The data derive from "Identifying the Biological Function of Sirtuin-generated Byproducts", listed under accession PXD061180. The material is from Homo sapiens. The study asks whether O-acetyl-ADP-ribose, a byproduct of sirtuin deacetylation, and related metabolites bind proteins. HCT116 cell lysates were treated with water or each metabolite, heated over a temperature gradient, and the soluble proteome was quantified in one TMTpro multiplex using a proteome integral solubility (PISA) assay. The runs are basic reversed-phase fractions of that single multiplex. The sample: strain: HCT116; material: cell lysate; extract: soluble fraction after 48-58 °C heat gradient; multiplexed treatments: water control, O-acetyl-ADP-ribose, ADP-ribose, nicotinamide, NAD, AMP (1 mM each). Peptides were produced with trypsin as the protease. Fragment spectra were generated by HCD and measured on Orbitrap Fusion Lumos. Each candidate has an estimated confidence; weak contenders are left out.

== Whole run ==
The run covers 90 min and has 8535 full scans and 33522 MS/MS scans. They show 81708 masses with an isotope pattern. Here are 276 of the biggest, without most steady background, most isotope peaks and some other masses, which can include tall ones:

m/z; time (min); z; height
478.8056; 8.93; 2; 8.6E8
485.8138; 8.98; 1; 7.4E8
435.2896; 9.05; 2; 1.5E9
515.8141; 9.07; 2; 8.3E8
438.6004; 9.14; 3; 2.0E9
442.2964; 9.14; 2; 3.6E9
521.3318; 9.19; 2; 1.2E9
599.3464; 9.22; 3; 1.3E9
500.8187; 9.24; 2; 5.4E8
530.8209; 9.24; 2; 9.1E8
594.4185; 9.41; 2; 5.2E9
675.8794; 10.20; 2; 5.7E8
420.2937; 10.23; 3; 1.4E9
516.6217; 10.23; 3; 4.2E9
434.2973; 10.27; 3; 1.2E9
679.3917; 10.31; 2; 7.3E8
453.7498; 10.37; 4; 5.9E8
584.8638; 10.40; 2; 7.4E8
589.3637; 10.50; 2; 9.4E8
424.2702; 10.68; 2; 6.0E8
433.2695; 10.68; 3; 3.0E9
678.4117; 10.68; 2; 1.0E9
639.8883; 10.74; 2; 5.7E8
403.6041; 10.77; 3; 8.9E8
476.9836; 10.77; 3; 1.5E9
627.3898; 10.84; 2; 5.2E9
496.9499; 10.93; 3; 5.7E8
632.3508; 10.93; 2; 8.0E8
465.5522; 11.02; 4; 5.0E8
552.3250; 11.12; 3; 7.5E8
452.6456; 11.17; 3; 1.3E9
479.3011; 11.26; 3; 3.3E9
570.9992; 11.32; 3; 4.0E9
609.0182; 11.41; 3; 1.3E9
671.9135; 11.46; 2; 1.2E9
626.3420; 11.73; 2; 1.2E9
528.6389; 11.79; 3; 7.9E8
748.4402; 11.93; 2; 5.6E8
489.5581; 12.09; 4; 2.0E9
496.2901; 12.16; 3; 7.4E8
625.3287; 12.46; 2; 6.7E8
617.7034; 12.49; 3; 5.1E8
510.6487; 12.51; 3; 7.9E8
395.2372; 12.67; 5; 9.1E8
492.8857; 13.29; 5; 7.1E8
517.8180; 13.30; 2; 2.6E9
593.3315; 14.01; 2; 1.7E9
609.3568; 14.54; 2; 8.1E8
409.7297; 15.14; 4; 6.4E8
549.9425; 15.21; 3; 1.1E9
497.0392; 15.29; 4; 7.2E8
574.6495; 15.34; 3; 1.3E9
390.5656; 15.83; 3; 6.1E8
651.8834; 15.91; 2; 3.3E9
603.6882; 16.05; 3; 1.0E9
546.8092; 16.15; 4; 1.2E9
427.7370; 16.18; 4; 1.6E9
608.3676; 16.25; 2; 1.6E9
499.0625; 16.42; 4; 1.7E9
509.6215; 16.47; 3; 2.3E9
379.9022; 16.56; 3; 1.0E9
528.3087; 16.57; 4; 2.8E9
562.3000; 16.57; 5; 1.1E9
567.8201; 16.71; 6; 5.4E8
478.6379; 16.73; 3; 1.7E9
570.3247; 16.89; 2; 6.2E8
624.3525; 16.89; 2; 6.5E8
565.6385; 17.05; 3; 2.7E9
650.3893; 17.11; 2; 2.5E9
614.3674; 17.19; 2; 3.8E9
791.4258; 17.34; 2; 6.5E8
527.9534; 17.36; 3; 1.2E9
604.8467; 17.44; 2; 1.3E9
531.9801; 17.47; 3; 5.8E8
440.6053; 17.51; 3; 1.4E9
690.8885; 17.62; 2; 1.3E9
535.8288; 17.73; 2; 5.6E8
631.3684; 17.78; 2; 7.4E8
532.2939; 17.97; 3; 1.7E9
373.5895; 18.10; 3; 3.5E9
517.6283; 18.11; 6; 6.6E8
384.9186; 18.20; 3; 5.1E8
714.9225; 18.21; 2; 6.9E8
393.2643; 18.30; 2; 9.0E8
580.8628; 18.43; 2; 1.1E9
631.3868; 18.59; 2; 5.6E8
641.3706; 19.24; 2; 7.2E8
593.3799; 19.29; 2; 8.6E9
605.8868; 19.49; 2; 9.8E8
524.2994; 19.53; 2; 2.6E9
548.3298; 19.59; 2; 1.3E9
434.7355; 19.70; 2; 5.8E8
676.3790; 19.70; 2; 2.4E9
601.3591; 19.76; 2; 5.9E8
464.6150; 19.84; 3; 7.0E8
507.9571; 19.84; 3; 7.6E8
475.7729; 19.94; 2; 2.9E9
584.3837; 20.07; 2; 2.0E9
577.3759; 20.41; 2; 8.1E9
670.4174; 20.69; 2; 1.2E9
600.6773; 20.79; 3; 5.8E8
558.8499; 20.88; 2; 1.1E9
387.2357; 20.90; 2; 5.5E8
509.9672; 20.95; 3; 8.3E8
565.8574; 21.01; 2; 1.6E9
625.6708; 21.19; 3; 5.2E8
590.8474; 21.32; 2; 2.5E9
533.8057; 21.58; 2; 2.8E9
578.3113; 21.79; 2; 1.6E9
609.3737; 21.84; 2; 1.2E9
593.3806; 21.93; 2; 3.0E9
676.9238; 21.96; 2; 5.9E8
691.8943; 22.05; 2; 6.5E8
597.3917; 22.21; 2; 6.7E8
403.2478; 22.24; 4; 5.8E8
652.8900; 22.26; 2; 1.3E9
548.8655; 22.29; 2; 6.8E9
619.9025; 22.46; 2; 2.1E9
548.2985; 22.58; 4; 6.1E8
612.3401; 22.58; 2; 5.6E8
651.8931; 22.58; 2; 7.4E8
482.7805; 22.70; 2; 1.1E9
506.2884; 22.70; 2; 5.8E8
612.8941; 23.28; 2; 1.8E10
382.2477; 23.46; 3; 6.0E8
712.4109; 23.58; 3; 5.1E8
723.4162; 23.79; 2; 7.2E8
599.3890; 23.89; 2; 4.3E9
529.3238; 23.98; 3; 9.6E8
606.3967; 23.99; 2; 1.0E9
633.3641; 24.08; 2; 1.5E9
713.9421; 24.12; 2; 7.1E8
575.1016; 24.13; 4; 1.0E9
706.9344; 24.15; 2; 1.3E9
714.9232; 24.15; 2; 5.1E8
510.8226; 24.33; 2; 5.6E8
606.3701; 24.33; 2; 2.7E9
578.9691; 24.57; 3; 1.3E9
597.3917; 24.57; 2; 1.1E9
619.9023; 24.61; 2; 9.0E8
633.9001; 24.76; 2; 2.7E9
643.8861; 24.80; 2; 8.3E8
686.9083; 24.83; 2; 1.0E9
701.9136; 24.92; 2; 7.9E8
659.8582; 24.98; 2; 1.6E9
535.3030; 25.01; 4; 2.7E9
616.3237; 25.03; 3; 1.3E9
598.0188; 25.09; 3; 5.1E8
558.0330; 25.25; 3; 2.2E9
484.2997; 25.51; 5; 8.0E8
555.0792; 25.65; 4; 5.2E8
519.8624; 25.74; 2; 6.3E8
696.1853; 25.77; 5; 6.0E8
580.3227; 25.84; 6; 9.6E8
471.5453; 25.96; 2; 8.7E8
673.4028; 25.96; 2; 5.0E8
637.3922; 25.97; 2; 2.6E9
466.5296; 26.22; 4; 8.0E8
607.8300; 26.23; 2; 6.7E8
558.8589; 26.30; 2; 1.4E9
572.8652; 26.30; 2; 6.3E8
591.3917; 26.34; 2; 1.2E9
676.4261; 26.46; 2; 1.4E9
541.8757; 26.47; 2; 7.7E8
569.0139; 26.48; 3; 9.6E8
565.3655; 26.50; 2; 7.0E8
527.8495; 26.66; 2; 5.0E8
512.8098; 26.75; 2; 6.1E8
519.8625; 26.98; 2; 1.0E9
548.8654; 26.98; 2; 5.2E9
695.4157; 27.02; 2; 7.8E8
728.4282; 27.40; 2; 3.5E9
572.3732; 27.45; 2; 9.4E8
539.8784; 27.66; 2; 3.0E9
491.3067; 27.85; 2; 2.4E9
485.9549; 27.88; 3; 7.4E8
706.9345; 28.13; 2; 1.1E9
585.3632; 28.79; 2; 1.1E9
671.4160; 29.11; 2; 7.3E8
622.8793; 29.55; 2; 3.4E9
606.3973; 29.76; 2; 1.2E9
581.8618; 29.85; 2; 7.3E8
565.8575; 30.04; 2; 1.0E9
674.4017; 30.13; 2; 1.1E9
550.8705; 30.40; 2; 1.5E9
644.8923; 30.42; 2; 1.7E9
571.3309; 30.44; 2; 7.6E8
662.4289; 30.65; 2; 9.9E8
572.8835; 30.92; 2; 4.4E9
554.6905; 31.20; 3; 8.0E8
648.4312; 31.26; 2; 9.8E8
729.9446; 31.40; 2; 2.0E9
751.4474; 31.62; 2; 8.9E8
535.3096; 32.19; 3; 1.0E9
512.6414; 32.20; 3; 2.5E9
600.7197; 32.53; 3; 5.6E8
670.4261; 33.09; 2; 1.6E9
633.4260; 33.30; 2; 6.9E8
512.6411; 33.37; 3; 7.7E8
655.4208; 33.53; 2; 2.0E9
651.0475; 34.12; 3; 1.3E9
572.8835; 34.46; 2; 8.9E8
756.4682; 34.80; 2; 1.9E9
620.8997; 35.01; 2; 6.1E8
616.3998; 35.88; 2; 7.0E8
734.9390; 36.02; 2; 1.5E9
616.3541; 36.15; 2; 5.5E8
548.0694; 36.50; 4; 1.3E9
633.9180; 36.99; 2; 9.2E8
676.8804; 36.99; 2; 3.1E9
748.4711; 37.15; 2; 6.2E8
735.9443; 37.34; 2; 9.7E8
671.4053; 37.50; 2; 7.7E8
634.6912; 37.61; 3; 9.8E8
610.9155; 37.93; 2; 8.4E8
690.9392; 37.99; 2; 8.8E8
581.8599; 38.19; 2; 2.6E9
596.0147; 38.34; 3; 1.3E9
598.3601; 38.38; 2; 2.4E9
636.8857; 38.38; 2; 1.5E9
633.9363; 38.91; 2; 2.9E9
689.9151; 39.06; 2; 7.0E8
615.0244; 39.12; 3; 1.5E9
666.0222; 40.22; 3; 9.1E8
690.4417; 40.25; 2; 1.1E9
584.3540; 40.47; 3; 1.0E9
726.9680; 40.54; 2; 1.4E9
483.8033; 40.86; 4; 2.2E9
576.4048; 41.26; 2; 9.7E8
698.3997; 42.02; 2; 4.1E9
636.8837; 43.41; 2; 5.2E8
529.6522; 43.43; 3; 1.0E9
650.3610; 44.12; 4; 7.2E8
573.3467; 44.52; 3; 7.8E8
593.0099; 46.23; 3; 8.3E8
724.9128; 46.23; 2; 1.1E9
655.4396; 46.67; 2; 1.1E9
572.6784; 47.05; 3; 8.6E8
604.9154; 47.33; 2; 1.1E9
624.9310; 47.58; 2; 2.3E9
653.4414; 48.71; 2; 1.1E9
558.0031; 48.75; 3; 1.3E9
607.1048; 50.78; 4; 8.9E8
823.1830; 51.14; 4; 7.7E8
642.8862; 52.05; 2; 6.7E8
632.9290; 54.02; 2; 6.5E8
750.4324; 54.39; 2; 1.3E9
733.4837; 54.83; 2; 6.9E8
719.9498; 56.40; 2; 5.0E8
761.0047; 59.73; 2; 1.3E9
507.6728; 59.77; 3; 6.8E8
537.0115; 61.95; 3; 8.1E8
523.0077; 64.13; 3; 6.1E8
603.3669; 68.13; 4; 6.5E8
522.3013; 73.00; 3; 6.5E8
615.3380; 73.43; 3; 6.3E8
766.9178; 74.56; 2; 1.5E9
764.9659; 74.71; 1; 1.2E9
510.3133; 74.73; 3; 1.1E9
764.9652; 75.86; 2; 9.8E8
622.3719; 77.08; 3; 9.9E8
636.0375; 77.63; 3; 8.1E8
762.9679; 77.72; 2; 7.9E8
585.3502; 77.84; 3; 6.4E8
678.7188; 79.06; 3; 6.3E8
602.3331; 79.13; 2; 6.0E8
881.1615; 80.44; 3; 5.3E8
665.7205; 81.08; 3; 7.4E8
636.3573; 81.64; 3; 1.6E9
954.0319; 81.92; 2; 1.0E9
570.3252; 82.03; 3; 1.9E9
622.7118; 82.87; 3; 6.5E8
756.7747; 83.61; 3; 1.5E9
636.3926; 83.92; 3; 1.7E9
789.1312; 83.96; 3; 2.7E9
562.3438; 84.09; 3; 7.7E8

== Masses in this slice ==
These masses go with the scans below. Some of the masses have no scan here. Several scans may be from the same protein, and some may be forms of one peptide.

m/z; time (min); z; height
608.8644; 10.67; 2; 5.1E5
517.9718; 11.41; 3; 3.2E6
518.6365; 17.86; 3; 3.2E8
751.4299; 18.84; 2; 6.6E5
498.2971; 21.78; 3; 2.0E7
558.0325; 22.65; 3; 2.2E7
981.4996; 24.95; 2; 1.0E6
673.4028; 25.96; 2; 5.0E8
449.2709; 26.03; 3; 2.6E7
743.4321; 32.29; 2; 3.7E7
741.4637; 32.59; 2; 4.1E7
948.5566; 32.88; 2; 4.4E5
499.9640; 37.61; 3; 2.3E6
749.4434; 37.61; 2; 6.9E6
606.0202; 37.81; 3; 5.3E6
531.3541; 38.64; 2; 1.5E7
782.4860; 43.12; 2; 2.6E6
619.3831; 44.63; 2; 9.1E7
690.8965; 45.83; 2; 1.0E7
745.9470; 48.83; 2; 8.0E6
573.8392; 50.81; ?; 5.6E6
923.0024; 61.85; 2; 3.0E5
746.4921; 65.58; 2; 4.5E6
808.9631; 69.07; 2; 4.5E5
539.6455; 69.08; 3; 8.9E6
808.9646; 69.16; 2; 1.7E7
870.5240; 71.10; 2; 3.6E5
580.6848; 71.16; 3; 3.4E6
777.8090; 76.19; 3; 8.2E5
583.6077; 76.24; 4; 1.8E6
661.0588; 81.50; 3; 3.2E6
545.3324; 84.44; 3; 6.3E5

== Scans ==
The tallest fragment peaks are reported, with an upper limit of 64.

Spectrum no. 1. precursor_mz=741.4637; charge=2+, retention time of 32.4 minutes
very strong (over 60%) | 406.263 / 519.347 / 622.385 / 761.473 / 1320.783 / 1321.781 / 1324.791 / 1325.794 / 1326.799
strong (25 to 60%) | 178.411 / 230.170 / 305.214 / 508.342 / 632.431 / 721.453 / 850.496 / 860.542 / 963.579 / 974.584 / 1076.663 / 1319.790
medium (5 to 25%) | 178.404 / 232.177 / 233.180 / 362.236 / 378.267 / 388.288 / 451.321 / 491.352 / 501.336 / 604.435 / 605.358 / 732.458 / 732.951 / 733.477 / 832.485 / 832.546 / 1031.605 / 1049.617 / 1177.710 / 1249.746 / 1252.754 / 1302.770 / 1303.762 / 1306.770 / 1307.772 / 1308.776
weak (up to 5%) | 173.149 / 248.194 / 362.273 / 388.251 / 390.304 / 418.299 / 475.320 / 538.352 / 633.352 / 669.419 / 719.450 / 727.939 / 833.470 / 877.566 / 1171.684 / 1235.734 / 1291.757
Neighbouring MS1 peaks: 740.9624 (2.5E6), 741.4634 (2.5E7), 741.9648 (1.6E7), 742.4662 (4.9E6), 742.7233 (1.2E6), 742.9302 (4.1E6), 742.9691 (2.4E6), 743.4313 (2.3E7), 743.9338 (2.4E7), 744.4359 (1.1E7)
Putative peptide: (tmtpro)-TIIEVNGK(tmtpro)
Match confidence: near certain, 99%
Protein: Septin-7 (SEPTIN7, Q16181)
Fragment matches:
ion	m/z
b4	761.47
y3	622.39
b2	519.35
b1	406.26
b5	860.54
y5	850.50
b3	632.43
y2	508.34
y6	963.58
y4	721.45
b6	974.58
y7	1076.66
intact tag	305.21
precursor-17^2+	732.95
y1	451.32
precursor-18^2+	732.46
b7	1031.61
a2	491.35
b2-18	501.34
a1	378.27
y5-18	832.49
a3	604.44
y3-17	605.36
a5	832.55
a4	733.48
y5-17	833.47

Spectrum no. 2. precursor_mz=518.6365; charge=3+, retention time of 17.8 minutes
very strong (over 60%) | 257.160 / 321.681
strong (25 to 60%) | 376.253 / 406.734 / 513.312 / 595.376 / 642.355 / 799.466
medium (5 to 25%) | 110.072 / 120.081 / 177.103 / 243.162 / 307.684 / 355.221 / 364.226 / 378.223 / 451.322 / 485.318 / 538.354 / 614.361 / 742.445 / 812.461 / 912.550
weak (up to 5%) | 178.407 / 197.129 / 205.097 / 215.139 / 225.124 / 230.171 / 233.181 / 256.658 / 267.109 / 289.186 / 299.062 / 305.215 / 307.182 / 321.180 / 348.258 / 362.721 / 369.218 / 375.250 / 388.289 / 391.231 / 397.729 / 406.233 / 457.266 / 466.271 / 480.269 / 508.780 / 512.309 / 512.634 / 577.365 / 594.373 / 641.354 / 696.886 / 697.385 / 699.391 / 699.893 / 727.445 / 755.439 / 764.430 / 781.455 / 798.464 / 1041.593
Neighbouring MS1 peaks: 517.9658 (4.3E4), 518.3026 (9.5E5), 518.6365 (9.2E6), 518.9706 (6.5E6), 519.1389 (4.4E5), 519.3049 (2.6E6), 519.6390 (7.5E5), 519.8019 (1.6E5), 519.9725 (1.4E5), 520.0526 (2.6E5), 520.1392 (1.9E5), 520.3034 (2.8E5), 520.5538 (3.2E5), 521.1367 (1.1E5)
Putative peptide: (tmtpro)-AHEIGFGSK(tmtpro)
Match confidence: near certain, 99%
Protein: Parkinson disease protein 7 (PARK7, Q99497)
Fragment matches:
ion	m/z
b3^2+	321.68
b2^2+	257.16
y3	595.38
y5	799.47
b2	513.31
b5^2+	406.73
b3	642.36
b1	376.25
y2	538.35
y4	742.45
y1	451.32
immonium H	110.07
immonium F	120.08
b4^2+	378.22
y6	912.55
GF-28 internal	177.10
a2	485.32
b5	812.46
a3	614.36
b4	755.44
intact tag	305.22
y3-18	577.37
a1	348.26
b5-18^2+	397.73
b7^2+	508.78
GF internal	205.10
y5-18	781.46
precursor-18^3+	512.63
b4-18^2+	369.22
y7	1041.59
b6^2+	480.27
HE internal	267.11
a4	727.45
y4-18^2+	362.72
y3-18^2+	289.19
y5-18^2+	391.23

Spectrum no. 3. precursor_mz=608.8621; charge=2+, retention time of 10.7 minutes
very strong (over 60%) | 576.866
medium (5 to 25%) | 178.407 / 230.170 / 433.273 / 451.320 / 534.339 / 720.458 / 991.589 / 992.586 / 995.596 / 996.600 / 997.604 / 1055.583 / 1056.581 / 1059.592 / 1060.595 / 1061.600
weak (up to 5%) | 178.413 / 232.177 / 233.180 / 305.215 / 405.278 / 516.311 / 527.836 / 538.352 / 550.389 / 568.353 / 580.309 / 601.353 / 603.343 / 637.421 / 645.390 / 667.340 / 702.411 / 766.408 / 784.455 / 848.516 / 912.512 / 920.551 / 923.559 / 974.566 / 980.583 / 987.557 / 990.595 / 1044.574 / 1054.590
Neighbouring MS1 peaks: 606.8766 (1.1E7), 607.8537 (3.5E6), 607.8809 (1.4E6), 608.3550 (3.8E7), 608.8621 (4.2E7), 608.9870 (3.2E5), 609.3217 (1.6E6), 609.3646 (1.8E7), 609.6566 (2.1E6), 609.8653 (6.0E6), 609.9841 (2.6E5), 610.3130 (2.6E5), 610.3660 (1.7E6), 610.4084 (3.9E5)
Putative peptide: (tmtpro)-QM(ox)VLLHR
Match confidence: toss-up, 45%
Protein: Ankyrin repeat domain-containing protein 60 (ANKRD60, Q9BZ19), if the peptide is right
Fragment matches:
ion	m/z
precursor-64^2+	576.87
b1	433.27
y6-64	720.46
y5	637.42
intact tag	305.22
a1	405.28
b2-64	516.31
b2	580.31
y4	538.35
y6	784.46

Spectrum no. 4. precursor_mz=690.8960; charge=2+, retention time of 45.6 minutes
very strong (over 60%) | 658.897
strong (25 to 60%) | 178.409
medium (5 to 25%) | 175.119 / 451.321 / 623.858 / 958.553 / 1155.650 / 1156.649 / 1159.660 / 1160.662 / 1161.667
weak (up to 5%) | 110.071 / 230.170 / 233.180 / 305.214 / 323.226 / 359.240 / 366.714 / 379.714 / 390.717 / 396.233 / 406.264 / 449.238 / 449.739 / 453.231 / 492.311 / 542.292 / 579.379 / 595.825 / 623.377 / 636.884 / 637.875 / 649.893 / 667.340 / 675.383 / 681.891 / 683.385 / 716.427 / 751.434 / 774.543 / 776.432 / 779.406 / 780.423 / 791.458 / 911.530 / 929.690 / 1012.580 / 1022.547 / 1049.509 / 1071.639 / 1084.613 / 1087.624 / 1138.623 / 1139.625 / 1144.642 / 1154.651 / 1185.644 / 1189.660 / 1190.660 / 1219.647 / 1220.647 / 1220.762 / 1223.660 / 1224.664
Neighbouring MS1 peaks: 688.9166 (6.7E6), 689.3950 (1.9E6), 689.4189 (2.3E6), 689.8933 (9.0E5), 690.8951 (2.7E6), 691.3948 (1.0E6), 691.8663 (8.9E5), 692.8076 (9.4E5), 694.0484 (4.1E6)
Putative peptide: (tmtpro)-TNM(ox)LLELAR
Match confidence: very likely, 90%
Protein: E3 ubiquitin-protein ligase RNF181 (RNF181, Q9P0P0)
Fragment matches:
ion	m/z
precursor-64^2+	658.90
y1	175.12
b6-64	958.55
y3	359.24
intact tag	305.21
a2	492.31
b4-64	716.43
b4	780.42
b6	1022.55
b3	667.34
y8-64	911.53
b1	406.26
b7-64	1071.64
precursor-18^2+	681.89

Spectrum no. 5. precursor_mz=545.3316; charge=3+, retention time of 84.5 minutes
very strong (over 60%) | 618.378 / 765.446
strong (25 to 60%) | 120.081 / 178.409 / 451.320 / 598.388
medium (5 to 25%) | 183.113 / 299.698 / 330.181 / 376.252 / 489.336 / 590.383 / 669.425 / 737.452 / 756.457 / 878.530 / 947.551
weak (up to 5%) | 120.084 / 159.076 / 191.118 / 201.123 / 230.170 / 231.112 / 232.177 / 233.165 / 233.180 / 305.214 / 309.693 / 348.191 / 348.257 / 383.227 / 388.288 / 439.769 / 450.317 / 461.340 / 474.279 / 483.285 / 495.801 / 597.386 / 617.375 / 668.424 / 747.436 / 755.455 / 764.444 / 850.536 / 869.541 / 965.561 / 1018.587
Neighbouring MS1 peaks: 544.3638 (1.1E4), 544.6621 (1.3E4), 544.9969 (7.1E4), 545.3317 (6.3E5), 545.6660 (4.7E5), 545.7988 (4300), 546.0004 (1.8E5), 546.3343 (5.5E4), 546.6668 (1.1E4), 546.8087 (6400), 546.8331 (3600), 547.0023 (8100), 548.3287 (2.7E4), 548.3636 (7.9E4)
Putative peptide: (tmtpro)-AIEFLSAFK(tmtpro)
Match confidence: near certain, 99%
Protein: tRNA (guanine(37)-N(1))-methyltransferase (TRMT5, Q32P41)
Fragment matches:
ion	m/z
b3	618.38
b4	765.45
immonium F	120.08
y2	598.39
y1	451.32
y4	756.46
b2	489.34
y3	669.43
b1	376.25
FLS-18 internal	330.18
b6-18	947.55
a4	737.45
y2^2+	299.70
b5	878.53
LS-18 internal	183.11
a3	590.38
intact tag	305.21
b4-18	747.44
b6	965.56
SA internal	159.08
b7-18	1018.59
LS internal	201.12
a5	850.54
a1	348.26
y5	869.54
a2	461.34
FLS internal	348.19

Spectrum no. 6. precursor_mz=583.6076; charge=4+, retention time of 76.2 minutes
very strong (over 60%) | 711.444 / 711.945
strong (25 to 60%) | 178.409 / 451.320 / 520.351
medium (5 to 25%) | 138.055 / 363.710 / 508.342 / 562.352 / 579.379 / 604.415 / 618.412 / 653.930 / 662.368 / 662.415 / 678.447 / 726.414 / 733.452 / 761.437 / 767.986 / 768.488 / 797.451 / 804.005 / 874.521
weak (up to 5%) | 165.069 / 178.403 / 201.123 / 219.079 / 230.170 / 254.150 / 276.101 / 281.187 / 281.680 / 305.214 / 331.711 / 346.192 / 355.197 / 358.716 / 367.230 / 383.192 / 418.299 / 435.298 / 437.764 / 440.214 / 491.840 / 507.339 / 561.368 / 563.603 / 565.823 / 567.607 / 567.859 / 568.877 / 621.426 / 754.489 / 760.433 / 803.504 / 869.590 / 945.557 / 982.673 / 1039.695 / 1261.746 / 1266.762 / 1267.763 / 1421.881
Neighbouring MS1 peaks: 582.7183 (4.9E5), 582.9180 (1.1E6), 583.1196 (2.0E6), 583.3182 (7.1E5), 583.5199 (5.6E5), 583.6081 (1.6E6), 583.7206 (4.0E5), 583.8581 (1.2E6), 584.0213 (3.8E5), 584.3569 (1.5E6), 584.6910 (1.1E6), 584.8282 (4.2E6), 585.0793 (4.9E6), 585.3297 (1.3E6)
Putative peptide: (tmtpro)-RPVVILGPVADIAM(ox)QK(tmtpro)
Match confidence: near certain, 99%
Protein: Tight junction protein ZO-3 (TJP3, O95049)
Fragment matches:
ion	m/z
b11^2+ isotope	711.95
b11^2+	711.44
b7^2+	520.35
y1	451.32
y2	579.38
b9^2+	618.41
y2-17	562.35
b10^2+	653.93
y3-64	662.42
y3	726.41
b12^2+ isotope	768.49
b13^2+ isotope	804.01
b12^2+	767.99
y3^2+	363.71
y4-64	733.45
y4	797.45
b8^2+	568.88
b13^2+	803.50
b7	1039.70
b6	982.67
b11	1421.88
intact tag	305.21
y3-64^2+	331.71
b5^2+	435.30
y2-18	561.37
b5	869.59
AM(ox) internal	219.08
PVAD internal	383.19
y2-17^2+	281.68
b6^2+	491.84
M(ox)Q internal	276.10
precursor-64^4+	567.61
GPV internal	254.15
y3-17^2+	355.20
precursor-64^4+ isotope	567.86

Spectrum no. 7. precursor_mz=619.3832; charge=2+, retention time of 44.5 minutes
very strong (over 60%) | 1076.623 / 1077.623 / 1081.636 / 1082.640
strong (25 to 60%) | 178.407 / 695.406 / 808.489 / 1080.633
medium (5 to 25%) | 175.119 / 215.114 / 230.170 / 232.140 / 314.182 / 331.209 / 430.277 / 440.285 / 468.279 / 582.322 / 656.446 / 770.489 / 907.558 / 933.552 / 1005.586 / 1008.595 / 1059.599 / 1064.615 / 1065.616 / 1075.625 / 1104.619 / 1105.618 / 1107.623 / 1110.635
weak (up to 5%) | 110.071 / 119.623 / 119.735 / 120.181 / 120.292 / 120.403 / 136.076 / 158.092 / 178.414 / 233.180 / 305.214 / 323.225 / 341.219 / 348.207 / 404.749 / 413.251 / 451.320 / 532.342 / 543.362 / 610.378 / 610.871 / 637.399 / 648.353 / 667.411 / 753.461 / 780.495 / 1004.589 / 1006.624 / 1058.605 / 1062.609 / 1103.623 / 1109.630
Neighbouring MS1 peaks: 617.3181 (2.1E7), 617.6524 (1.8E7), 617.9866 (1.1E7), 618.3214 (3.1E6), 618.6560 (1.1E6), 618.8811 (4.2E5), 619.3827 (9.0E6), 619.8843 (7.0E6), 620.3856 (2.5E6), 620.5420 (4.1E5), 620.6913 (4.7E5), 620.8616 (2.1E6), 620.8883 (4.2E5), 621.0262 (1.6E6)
Putative peptide: (tmtpro)-YNLIVVGR
Match confidence: near certain, 99%
Protein: DNA damage-binding protein 2 (DDB2, Q92466)
Fragment matches:
ion	m/z
b3	695.41
b4	808.49
b5	907.56
y1	175.12
b2	582.32
y7	770.49
b1	468.28
y4	430.28
a1	440.29
y2-17	215.11
y3-17	314.18
y6	656.45
y2	232.14
y3	331.21
intact tag	305.21
y5	543.36
y7-17	753.46
y1-17	158.09
b6	1006.62
precursor-17^2+	610.87
a3	667.41
a4	780.50
NLI internal	341.22
y4-17	413.25
immonium Y	136.08
precursor-18^2+	610.38

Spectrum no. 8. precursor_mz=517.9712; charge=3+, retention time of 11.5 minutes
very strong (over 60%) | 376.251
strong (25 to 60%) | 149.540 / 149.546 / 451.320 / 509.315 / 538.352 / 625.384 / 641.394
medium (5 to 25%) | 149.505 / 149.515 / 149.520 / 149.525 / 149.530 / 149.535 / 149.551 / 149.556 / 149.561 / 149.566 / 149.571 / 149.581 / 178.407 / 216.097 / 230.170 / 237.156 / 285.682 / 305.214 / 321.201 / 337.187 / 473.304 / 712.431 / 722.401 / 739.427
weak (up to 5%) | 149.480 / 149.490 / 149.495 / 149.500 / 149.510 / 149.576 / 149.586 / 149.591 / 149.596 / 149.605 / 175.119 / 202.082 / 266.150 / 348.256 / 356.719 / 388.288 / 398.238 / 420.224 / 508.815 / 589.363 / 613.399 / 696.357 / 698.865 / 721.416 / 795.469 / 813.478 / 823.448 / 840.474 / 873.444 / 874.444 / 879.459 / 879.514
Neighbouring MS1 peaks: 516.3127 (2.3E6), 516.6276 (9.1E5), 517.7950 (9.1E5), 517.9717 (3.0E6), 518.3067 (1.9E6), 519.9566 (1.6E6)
Putative peptide: (tmtpro)-APPAATNSSK(tmtpro)
Match confidence: near certain, 99%
Protein: Nucleolar transcription factor 1 (UBTF, P17480)
Fragment matches:
ion	m/z
b1	376.25
b4	641.39
y2	538.35
y1	451.32
y3	625.38
b5	712.43
b2	473.30
y4	739.43
PPAA internal	337.19
y4-17	722.40
TN internal	216.10
intact tag	305.21
y5-17	823.45
b6	813.48
a4	613.40
NS internal	202.08
a1	348.26
y5	840.47
y4-18	721.42
b6-18	795.47
PPA internal	266.15

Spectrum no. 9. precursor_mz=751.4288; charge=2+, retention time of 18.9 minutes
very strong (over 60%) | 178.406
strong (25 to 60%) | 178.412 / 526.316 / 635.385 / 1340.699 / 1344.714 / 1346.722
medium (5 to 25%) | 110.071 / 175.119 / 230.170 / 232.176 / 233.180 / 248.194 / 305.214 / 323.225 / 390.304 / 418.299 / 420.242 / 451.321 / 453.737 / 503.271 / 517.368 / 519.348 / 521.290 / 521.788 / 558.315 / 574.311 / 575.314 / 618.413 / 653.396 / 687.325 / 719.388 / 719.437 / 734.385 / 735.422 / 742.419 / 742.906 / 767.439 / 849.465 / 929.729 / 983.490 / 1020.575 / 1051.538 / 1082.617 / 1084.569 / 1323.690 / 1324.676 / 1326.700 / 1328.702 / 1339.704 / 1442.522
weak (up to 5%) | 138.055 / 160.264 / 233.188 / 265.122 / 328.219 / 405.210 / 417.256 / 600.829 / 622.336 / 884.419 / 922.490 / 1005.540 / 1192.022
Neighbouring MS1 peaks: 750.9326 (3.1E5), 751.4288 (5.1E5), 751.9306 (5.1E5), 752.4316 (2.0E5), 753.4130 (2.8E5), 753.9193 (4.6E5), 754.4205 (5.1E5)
Putative peptide: (tmtpro)-DTTLNW(ox)K(tmtpro)
Match confidence: very likely, 90%
Protein: Thymidylate kinase (DTYMK, P23919)
Fragment matches:
ion	m/z
y2-18	635.39
y1	451.32
b5	849.47
intact tag	305.21
precursor-18^2+	742.42
b4	735.42
b1	420.24
b6	1051.54
y6	1082.62
y2	653.40
y3	767.44
b2	521.29
b3	622.34

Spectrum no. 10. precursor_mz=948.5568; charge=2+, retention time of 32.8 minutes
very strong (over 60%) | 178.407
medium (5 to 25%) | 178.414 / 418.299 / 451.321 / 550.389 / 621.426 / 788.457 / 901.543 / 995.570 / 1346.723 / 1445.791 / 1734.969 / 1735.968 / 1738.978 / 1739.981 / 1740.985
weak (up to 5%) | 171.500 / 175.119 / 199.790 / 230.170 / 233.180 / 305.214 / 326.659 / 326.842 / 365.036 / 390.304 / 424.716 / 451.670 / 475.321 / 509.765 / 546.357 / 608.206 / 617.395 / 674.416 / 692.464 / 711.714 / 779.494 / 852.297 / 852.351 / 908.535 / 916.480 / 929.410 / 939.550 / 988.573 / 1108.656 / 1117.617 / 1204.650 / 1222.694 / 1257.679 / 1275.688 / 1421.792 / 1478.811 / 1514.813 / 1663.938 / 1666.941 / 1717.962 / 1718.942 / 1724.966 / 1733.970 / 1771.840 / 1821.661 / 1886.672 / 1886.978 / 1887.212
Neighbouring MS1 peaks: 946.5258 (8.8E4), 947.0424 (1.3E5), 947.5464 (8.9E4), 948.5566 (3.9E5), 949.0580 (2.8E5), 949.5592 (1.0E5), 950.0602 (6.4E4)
Putative peptide: (tmtpro)-LGAQNLSESAAVK(tmtpro)
Match confidence: near certain, 99%
Protein: Parkinson disease protein 7 (PARK7, Q99497)
Fragment matches:
ion	m/z
y1	451.32
b1	418.30
b6	901.54
y2	550.39
y7	995.57
b11	1346.72
y3	621.43
b5	788.46
b12	1445.79
y12	1478.81
b8	1117.62
y5	779.49
b3	546.36
precursor-18^2+	939.55
b9	1204.65
intact tag	305.21
y9	1222.69
b4	674.42
b2	475.32
b10	1275.69
y6	908.54
y4	692.46
a1	390.30
y8	1108.66
b7	988.57
y11	1421.79
b10-18	1257.68

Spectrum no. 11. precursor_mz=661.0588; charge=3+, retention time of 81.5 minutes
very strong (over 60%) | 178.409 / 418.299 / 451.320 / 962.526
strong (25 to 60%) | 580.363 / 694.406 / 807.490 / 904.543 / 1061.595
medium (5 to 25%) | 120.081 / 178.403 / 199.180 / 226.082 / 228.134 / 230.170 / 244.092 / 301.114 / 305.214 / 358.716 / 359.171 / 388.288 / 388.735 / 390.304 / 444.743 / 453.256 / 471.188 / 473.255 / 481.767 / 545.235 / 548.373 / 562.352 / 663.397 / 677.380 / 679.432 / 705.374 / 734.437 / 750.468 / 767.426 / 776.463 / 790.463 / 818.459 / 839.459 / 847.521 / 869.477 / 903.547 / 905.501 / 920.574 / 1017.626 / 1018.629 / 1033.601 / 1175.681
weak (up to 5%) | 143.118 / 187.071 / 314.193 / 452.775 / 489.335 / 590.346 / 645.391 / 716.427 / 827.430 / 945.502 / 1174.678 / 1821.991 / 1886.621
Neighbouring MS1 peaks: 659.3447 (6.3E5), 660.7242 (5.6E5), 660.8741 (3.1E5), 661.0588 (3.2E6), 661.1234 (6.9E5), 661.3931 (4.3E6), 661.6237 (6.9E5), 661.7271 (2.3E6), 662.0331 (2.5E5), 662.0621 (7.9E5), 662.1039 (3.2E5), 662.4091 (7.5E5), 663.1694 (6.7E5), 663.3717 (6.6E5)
Putative peptide: (tmtpro)-LPFNEGVILNEK(tmtpro)
Match confidence: near certain, 99%
Protein: ATP-binding cassette sub-family B member 10, mitochondrial (ABCB10, Q9NRK6)
Fragment matches:
ion	m/z
b1	418.30
y1	451.32
b6	962.53
y2	580.36
y3	694.41
y4	807.49
b7	1061.60
b4	776.46
NE internal	244.09
intact tag	305.21
y2-18	562.35
immonium F	120.08
y5	920.57
y3-17	677.38
PFN internal	359.17
y4-17	790.46
NEG internal	301.11
a7	1033.60
b5	905.50
a1	390.30
b8 isotope	1175.68
PFNEG internal	545.24
y5-17	903.55
NE-18 internal	226.08
LN internal	228.13
b8	1174.68
b6-17	945.50
EG internal	187.07

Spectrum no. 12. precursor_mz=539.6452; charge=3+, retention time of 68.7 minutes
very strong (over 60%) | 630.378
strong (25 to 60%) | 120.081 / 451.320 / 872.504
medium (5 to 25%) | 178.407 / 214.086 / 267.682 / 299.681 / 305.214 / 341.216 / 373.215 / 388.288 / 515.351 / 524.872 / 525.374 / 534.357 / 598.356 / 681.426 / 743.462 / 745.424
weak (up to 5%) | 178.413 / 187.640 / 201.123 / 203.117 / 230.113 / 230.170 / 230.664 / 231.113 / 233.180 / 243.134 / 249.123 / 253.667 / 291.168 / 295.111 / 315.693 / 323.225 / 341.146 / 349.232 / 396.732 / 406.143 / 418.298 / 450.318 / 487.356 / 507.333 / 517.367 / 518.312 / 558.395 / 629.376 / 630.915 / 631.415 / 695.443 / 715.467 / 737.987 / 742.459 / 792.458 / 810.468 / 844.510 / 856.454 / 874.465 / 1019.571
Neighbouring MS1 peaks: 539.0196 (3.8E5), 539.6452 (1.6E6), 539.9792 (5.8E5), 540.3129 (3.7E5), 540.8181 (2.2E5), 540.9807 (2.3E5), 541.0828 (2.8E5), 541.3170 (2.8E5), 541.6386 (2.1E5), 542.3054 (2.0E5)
Putative peptide: (tmtpro)-PLDIEFM(ox)K(tmtpro)
Match confidence: near certain, 98%
Protein: Septin-7 (SEPTIN7, Q16181) (or a close relative)
Fragment matches:
ion	m/z
b3	630.38
y1	451.32
b5	872.50
immonium F	120.08
b4	743.46
y2-64	534.36
y2	598.36
y3-64	681.43
y2-64^2+	267.68
intact tag	305.21
y3	745.42
b2	515.35
y3^2+	373.22
y2^2+	299.68
y3-64^2+	341.22
y4-64	810.47
a5	844.51
a4	715.47
FM(ox) internal	295.11
a2	487.36
y4-18	856.45
IE internal	243.13
y4	874.47
b6	1019.57
precursor-64^3+	518.31
y2-17^2+	291.17

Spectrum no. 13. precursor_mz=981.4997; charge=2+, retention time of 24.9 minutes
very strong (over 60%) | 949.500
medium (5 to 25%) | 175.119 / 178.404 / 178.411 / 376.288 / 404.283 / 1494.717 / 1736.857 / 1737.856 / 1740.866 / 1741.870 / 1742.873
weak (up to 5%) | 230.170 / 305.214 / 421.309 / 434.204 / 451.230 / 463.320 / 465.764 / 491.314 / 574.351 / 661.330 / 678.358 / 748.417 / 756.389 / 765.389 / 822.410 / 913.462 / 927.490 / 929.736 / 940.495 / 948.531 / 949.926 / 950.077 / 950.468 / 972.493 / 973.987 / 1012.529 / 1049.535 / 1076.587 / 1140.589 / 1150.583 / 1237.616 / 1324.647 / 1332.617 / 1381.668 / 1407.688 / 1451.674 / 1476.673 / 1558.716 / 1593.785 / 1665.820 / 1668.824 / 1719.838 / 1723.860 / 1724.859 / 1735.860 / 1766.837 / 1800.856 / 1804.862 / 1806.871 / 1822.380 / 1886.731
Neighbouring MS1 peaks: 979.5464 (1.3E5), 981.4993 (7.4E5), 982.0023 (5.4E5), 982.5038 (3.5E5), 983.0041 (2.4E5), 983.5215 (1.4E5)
Putative peptide: (tmtpro)-VSM(ox)SSTVQGSNIFER
Match confidence: near certain, 99%
Protein: Syndecan-4 (SDC4, P31431)
Fragment matches:
ion	m/z
precursor-64^2+	949.50
y14-64	1494.72
b1	404.28
a1	376.29
y1	175.12
y12	1324.65
y11	1237.62
y14	1558.72
y8	950.47
y7	822.41
y9	1049.54
b11-17	1381.67
y10	1150.58
intact tag	305.21
precursor-18^2+	972.49
b2	491.31
y13-64	1407.69
b7	1012.53
b7-64	948.53
a2	463.32
y5	678.36
y3	451.23
y5-17	661.33
y3-17	434.20
b8-64	1076.59
b5-64	748.42
b6	913.46
b8	1140.59
y6	765.39
b3-64	574.35

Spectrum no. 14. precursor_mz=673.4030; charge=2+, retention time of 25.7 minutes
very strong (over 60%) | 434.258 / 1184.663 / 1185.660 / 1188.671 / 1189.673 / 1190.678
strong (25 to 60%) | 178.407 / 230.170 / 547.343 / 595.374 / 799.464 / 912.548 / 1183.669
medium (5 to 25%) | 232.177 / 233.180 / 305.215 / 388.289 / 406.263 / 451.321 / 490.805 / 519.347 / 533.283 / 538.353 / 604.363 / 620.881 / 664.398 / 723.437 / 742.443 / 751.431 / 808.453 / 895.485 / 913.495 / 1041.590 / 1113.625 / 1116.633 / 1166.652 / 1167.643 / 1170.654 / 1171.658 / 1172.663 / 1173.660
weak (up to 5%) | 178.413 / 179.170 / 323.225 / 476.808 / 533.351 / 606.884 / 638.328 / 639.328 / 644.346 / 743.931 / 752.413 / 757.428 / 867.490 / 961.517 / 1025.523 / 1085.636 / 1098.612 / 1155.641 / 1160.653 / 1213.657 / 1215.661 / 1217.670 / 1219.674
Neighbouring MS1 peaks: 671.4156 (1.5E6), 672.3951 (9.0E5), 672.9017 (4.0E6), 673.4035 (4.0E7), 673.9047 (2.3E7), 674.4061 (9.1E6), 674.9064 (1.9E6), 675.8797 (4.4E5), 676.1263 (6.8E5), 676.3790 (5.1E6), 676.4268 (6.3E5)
Relative to scan 2, this peptide measures about 208.10 Da lighter. Shared peaks include that scan's y1, y2, y3, y4, y5 and y6. Moved by the same mass: scan 2's b3 to 434.26 (b1 here), b4 to 547.34 (b2 here), b5 to 604.36 (b3 here).
Putative peptide: (tmtpro)-EIGFGSK(tmtpro)
Match confidence: near certain, 99%
Protein: Parkinson disease protein 7 (PARK7, Q99497) (or a close relative)
Fragment matches:
ion	m/z
b1	434.26
y5	799.46
y6	912.55
b2	547.34
y3	595.37
b4	751.43
b3	604.36
y1	451.32
y4	742.44
intact tag	305.22
b5	808.45
b6	895.49
y2	538.35
a4	723.44
a1	406.26
a2	519.35
precursor-18^2+	664.40
a6	867.49

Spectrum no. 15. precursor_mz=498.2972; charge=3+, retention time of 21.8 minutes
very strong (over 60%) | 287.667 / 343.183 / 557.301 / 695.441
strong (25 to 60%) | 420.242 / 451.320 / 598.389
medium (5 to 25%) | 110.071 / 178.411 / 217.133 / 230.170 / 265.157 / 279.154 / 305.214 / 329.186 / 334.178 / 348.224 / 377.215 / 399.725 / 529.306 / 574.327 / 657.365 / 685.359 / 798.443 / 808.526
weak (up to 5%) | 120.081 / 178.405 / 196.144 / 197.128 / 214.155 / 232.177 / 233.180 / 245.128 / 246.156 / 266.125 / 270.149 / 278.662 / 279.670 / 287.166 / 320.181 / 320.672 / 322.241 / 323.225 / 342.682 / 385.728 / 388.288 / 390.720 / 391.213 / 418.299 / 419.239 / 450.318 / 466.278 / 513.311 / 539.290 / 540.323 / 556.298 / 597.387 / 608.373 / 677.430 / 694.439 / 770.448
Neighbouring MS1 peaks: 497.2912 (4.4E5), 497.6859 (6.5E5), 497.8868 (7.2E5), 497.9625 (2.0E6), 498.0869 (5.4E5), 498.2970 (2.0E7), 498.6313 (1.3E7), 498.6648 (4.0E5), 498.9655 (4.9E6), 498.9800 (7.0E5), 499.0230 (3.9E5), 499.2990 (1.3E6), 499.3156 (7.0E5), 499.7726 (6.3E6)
Putative peptide: (tmtpro)-DHQLPFK(tmtpro)
Match confidence: near certain, 99%
Protein: tRNA (guanine(37)-N(1))-methyltransferase (TRMT5, Q32P41)
Fragment matches:
ion	m/z
b3^2+	343.18
b2	557.30
y3	695.44
y1	451.32
y2	598.39
b1	420.24
b3	685.36
b2^2+	279.15
y3^2+	348.22
a2	529.31
PF-28 internal	217.13
immonium H	110.07
b3-18^2+	334.18
b4	798.44
a3	657.37
intact tag	305.21
y4	808.53
b4^2+	399.73
a4	770.45
b2-18	539.29
HQ internal	266.13
PF internal	245.13
y3-18	677.43
immonium F	120.08
b4-17^2+	391.21
b2-18^2+	270.15
b4-18^2+	390.72

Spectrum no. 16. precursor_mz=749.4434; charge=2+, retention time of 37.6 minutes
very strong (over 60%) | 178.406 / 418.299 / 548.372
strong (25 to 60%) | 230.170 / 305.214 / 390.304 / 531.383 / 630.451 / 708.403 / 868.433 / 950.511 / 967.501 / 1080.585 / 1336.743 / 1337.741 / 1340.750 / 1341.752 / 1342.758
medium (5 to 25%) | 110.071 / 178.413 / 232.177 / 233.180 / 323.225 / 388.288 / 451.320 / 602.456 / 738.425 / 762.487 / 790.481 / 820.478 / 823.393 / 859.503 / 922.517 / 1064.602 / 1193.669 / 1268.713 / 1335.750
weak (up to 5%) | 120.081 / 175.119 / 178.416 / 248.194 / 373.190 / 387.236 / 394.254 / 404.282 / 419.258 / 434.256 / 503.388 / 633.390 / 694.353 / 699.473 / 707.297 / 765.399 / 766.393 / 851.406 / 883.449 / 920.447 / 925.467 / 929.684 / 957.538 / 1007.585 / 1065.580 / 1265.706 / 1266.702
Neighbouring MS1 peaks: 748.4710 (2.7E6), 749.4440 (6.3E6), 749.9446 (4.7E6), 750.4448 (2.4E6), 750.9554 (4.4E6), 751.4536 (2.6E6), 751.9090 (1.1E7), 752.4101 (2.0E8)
Putative peptide: (tmtpro)-ILVC(cam)C(cam)PK(tmtpro)
Match confidence: near certain, 99%
Protein: Connector enhancer of kinase suppressor of ras 1 (CNKSR1, Q969H4)
Fragment matches:
ion	m/z
y2	548.37
b1	418.30
b2	531.38
y4	868.43
y6	1080.59
b3	630.45
y5	967.50
y3	708.40
a1	390.30
b5	950.51
intact tag	305.21
y1	451.32
b4	790.48
a5	922.52
a3	602.46
a4	762.49
a2	503.39
LVC(cam) internal	373.19
y4-17	851.41

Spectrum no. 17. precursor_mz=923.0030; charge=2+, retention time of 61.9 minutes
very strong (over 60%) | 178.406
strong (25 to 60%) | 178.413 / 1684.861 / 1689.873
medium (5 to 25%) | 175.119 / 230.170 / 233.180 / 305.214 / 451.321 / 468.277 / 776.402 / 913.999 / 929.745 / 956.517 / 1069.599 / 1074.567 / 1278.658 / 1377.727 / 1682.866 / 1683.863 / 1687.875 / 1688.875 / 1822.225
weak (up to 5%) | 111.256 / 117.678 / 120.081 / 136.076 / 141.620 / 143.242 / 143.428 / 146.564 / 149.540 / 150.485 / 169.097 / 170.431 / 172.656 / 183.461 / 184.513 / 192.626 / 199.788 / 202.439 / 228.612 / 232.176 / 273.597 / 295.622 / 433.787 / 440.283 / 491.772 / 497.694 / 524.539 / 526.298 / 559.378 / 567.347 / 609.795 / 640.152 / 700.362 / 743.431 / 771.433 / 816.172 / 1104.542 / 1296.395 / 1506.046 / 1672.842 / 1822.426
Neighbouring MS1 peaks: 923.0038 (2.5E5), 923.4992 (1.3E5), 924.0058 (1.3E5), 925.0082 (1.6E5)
Putative peptide: (tmtpro)-YVGFANLPNQVYR
Match confidence: near certain, 99%
Protein: Septin-7 (SEPTIN7, Q16181)
Fragment matches:
ion	m/z
y12	1377.73
b1	468.28
y11	1278.66
b6	956.52
y1	175.12
b7	1069.60
precursor-18^2+	914.00
y6	776.40
intact tag	305.21
y9	1074.57
b4	771.43
b2	567.35
a1	440.28
immonium Y	136.08
immonium F	120.08

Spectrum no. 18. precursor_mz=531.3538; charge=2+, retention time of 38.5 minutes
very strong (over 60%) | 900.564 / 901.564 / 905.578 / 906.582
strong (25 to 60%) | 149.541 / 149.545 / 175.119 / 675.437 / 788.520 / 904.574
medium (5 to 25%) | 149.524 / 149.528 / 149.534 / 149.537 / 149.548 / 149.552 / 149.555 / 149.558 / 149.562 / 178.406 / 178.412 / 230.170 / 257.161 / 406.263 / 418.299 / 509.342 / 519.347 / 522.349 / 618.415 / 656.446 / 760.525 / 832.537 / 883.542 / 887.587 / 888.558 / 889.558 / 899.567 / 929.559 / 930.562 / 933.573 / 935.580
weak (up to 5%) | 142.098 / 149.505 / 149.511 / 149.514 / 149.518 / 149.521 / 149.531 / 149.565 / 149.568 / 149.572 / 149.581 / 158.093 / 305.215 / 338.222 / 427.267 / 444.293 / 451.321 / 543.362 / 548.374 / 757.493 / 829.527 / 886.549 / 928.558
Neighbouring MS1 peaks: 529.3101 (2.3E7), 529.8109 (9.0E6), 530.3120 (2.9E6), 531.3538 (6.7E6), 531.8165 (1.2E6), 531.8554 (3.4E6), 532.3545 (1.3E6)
Putative peptide: (tmtpro)-TLVGLVR
Match confidence: near certain, 99%
Protein: Exportin-7 (XPO7, Q9UIA9)
Fragment matches:
ion	m/z
y1	175.12
b4	675.44
b5	788.52
b2	519.35
b3	618.42
y2-17	257.16
b6	887.59
b1	406.26
a5	760.53
y6	656.45
precursor-18^2+	522.35
y4	444.29
y1-17	158.09
y4-17	427.27
y5	543.36
intact tag	305.22

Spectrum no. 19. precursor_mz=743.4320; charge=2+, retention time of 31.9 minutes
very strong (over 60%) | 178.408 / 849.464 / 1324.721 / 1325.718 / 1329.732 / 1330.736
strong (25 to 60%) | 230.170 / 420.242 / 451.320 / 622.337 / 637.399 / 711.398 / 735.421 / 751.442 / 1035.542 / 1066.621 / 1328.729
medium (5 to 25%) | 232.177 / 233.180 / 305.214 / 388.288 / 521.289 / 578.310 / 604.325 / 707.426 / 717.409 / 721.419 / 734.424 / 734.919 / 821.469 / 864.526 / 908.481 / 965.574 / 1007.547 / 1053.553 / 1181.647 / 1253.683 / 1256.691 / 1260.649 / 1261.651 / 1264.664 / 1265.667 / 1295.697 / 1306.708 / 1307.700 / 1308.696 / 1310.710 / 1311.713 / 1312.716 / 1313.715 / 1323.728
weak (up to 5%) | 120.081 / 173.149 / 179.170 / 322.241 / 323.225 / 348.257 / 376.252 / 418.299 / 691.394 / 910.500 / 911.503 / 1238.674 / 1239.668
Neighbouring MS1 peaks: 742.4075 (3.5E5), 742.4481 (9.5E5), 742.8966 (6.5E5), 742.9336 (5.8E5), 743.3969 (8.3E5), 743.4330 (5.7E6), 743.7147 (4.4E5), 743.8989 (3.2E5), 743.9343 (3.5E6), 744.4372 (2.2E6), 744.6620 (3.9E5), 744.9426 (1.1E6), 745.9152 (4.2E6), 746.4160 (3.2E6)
Compared with scan 9, this peptide measures about 15.99 Da lighter. Shared peaks include that scan's b1, b2, b3, b4, b5 and y1. Moved by the same mass: that scan's b6 to 1035.54, y2 to 637.40, y3 to 751.44, y6 to 1066.62.
Putative peptide: (tmtpro)-DTTLNWK(tmtpro)
Match confidence: near certain, 99%
Protein: Thymidylate kinase (DTYMK, P23919)
Fragment matches:
ion	m/z
b5	849.46
y1	451.32
y3	751.44
y2	637.40
b4	735.42
b1	420.24
b3	622.34
y6	1066.62
b6	1035.54
precursor-17^2+	734.92
intact tag	305.21
y4	864.53
a6	1007.55
b2	521.29
precursor-18^2+	734.42
y5	965.57
a4	707.43
a5	821.47
b4-18	717.41
b3-18	604.33

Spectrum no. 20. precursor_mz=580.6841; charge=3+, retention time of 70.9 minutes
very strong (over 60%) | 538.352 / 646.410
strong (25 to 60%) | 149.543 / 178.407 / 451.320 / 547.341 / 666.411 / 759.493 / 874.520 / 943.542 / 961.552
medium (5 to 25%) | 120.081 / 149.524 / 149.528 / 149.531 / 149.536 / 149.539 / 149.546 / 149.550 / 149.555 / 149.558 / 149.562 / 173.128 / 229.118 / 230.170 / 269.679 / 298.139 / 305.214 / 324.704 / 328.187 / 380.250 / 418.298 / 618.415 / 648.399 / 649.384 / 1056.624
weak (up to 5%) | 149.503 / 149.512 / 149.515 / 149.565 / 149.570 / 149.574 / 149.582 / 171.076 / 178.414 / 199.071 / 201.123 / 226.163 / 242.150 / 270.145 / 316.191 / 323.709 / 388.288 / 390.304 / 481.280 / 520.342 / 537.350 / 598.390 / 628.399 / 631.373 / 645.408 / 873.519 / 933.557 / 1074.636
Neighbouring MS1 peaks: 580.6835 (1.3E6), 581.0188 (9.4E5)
Putative peptide: (tmtpro)-IEVLDSLQSK(tmtpro)
Match confidence: near certain, 99%
Protein: Mitofusin-2 (MFN2, O95140)
Fragment matches:
ion	m/z
b3	646.41
y2	538.35
b2	547.34
y1	451.32
y3	666.41
b6-18	943.54
b6	961.55
b5	874.52
b4	759.49
y3-17	649.38
b1	418.30
y3-18^2+	324.70
EV internal	229.12
SL-28 internal	173.13
y3-18	648.40
intact tag	305.21
VLD internal	328.19
a3	618.42
b7-18	1056.62
y2^2+	269.68
a6	933.56
y2-18	520.34
LQ internal	242.15
b7	1074.64
a1	390.30
b3-18	628.40
SL internal	201.12
y1^2+	226.16

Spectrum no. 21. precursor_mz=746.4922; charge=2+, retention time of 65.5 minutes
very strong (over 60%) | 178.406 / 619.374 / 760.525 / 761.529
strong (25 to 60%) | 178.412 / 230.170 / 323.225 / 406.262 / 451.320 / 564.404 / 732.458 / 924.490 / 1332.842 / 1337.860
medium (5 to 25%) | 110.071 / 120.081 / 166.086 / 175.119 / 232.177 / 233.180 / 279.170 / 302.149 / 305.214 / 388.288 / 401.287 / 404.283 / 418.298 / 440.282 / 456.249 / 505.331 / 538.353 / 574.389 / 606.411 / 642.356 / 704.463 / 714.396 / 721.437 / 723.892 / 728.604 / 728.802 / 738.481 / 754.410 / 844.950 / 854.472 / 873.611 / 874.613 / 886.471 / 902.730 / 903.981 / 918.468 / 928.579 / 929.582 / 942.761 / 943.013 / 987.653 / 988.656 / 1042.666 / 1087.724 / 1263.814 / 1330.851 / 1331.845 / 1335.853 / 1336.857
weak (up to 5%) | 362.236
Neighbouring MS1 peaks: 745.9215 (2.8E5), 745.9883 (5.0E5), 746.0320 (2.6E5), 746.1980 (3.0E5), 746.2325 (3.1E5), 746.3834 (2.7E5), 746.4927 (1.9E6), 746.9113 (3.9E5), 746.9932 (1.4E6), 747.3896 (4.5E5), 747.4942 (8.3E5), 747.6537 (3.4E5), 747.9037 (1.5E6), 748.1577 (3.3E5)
Putative peptide: (tmtpro)-TVNIPVLK(tmtpro)
Match confidence: near certain, 99%
Protein: tRNA (guanine(37)-N(1))-methyltransferase (TRMT5, Q32P41)
Fragment matches:
ion	m/z
y4	760.53
b3	619.37
b4	732.46
y1	451.32
y2	564.40
b1	406.26
a4	704.46
intact tag	305.21
b2	505.33
b6	928.58
y5	873.61
y6	987.65

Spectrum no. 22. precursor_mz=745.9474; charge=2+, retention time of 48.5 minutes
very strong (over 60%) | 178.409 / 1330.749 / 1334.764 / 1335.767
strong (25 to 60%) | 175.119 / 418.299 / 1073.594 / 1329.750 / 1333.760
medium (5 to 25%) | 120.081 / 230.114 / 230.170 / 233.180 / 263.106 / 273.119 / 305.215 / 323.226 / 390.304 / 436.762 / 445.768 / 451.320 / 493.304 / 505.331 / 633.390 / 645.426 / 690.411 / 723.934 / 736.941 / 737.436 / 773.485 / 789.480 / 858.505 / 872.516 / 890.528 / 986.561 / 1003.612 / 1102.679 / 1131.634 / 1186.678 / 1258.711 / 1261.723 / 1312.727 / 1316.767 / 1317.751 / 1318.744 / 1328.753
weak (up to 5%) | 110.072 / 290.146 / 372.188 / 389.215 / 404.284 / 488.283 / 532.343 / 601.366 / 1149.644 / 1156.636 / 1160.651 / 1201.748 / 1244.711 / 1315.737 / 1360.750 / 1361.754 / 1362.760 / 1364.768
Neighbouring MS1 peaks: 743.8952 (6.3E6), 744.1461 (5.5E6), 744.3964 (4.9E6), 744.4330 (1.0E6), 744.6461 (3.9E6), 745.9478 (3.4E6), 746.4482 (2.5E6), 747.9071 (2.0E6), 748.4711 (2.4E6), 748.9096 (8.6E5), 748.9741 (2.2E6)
Putative peptide: (tmtpro)-LSQGVTLVVDR
Match confidence: near certain, 99%
Protein: Thymidylate kinase (DTYMK, P23919)
Fragment matches:
ion	m/z
y1	175.12
y10	1073.59
b1	418.30
b10	1316.77
intact tag	305.22
b6	890.53
b2	505.33
b8	1102.68
b5	789.48
b7	1003.61
a1	390.30
y8	858.51
b6-18	872.52
precursor-17^2+	737.44
y9	986.56
b4	690.41
precursor-18^2+	736.94
b3	633.39
y2-17	273.12
y3	389.22
y3-17	372.19
y4	488.28
y5	601.37
b9	1201.75
y2	290.15

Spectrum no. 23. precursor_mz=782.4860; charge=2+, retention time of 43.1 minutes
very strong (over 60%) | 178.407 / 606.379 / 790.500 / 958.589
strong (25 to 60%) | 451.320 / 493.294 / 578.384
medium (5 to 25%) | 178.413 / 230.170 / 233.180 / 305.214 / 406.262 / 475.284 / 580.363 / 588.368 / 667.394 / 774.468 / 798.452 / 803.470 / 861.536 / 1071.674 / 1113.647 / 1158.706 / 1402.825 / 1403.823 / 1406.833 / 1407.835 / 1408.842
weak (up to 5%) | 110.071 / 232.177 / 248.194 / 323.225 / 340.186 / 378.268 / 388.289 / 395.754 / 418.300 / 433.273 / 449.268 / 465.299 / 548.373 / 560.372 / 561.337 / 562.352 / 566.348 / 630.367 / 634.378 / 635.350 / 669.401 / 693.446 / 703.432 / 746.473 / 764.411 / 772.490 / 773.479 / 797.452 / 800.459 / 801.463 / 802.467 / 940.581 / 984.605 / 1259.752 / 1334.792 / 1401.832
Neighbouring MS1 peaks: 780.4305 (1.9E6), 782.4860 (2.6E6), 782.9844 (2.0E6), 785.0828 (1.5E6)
Putative peptide: (tmtpro)-TSIPAPLEK(tmtpro)
Match confidence: near certain, 99%
Protein: RNA-binding protein 6 (RBM6, P78332)
Fragment matches:
ion	m/z
y6	958.59
y4	790.50
b3	606.38
b2	493.29
y1	451.32
a3	578.38
b5	774.47
b1	406.26
b3-18	588.37
y2	580.36
intact tag	305.21
y5	861.54
y8	1158.71
b8	1113.65
b2-18	475.28
y7	1071.67
precursor-18^2+	773.48
a5	746.47
y4^2+	395.75
b4	703.43
b7	984.61
y3	693.45
y6-18	940.58
a1	378.27
y2-18	562.35
y4-18	772.49
a2	465.30
PLE internal	340.19

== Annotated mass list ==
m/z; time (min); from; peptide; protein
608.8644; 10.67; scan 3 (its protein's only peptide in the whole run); (tmtpro)-QM(ox)VLLHR (only a guess); ANKRD60, if the peptide is right (rests on one peptide)
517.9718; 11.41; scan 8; (tmtpro)-APPAATNSSK(tmtpro); UBTF
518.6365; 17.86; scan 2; (tmtpro)-AHEIGFGSK(tmtpro); PARK7
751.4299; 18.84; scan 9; (tmtpro)-DTTLNW(ox)K(tmtpro); DTYMK
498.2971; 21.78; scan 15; (tmtpro)-DHQLPFK(tmtpro); TRMT5
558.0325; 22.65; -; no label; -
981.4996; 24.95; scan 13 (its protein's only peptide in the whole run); (tmtpro)-VSM(ox)SSTVQGSNIFER; SDC4 (rests on one peptide)
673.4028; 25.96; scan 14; (tmtpro)-EIGFGSK(tmtpro); PARK7 (or a close relative)
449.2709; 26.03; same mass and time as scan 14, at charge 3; (tmtpro)-EIGFGSK(tmtpro); PARK7 (or a close relative)
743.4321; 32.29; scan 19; (tmtpro)-DTTLNWK(tmtpro); DTYMK
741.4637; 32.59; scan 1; (tmtpro)-TIIEVNGK(tmtpro); SEPTIN7
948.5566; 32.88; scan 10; (tmtpro)-LGAQNLSESAAVK(tmtpro); PARK7
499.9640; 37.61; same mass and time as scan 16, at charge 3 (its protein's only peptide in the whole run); (tmtpro)-ILVC(cam)C(cam)PK(tmtpro); CNKSR1 (rests on one peptide)
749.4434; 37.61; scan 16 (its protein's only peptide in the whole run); (tmtpro)-ILVC(cam)C(cam)PK(tmtpro); CNKSR1 (rests on one peptide)
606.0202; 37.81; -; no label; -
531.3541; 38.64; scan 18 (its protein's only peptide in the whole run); (tmtpro)-TLVGLVR; XPO7 (rests on one peptide)
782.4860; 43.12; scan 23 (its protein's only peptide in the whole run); (tmtpro)-TSIPAPLEK(tmtpro); RBM6 (rests on one peptide)
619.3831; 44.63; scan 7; (tmtpro)-YNLIVVGR; DDB2
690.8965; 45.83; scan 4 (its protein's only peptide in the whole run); (tmtpro)-TNM(ox)LLELAR; RNF181 (rests on one peptide)
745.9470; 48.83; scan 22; (tmtpro)-LSQGVTLVVDR; DTYMK
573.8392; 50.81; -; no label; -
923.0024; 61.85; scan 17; (tmtpro)-YVGFANLPNQVYR; SEPTIN7
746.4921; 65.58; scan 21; (tmtpro)-TVNIPVLK(tmtpro); TRMT5
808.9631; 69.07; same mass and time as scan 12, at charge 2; (tmtpro)-PLDIEFM(ox)K(tmtpro); SEPTIN7 (or a close relative)
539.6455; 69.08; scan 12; (tmtpro)-PLDIEFM(ox)K(tmtpro); SEPTIN7 (or a close relative)
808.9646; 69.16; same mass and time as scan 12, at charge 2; (tmtpro)-PLDIEFM(ox)K(tmtpro); SEPTIN7 (or a close relative)
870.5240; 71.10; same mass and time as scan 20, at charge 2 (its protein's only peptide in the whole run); (tmtpro)-IEVLDSLQSK(tmtpro); MFN2 (rests on one peptide)
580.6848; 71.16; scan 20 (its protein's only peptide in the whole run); (tmtpro)-IEVLDSLQSK(tmtpro); MFN2 (rests on one peptide)
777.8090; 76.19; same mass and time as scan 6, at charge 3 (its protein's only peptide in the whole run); (tmtpro)-RPVVILGPVADIAM(ox)QK(tmtpro); TJP3 (rests on one peptide)
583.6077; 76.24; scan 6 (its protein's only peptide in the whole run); (tmtpro)-RPVVILGPVADIAM(ox)QK(tmtpro); TJP3 (rests on one peptide)
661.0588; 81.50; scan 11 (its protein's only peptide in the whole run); (tmtpro)-LPFNEGVILNEK(tmtpro); ABCB10 (rests on one peptide)
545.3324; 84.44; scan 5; (tmtpro)-AIEFLSAFK(tmtpro); TRMT5

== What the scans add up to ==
- Scans 1, 12 and 17: 3 peptides of Septin-7 (SEPTIN7, Q16181). These scans cover residues 30-42, 174-181 and 253-260 of its 437 residues. 1 of the peptides could also come from a close relative.
- Scans 2, 10 and 14: 3 peptides of Parkinson disease protein 7 (PARK7, Q99497). These scans cover residues 77-89 and 114-122 of its 189 residues. 1 of the peptides could also come from a close relative.
- Scans 5, 15 and 21: 3 peptides of tRNA (guanine(37)-N(1))-methyltransferase (TRMT5, Q32P41). These scans cover residues 93-100, 213-219 and 392-400 of its 509 residues.
- Scans 9, 19 and 22: 2 peptides of Thymidylate kinase (DTYMK, P23919). These scans cover residues 87-97 and 170-176 of its 212 residues.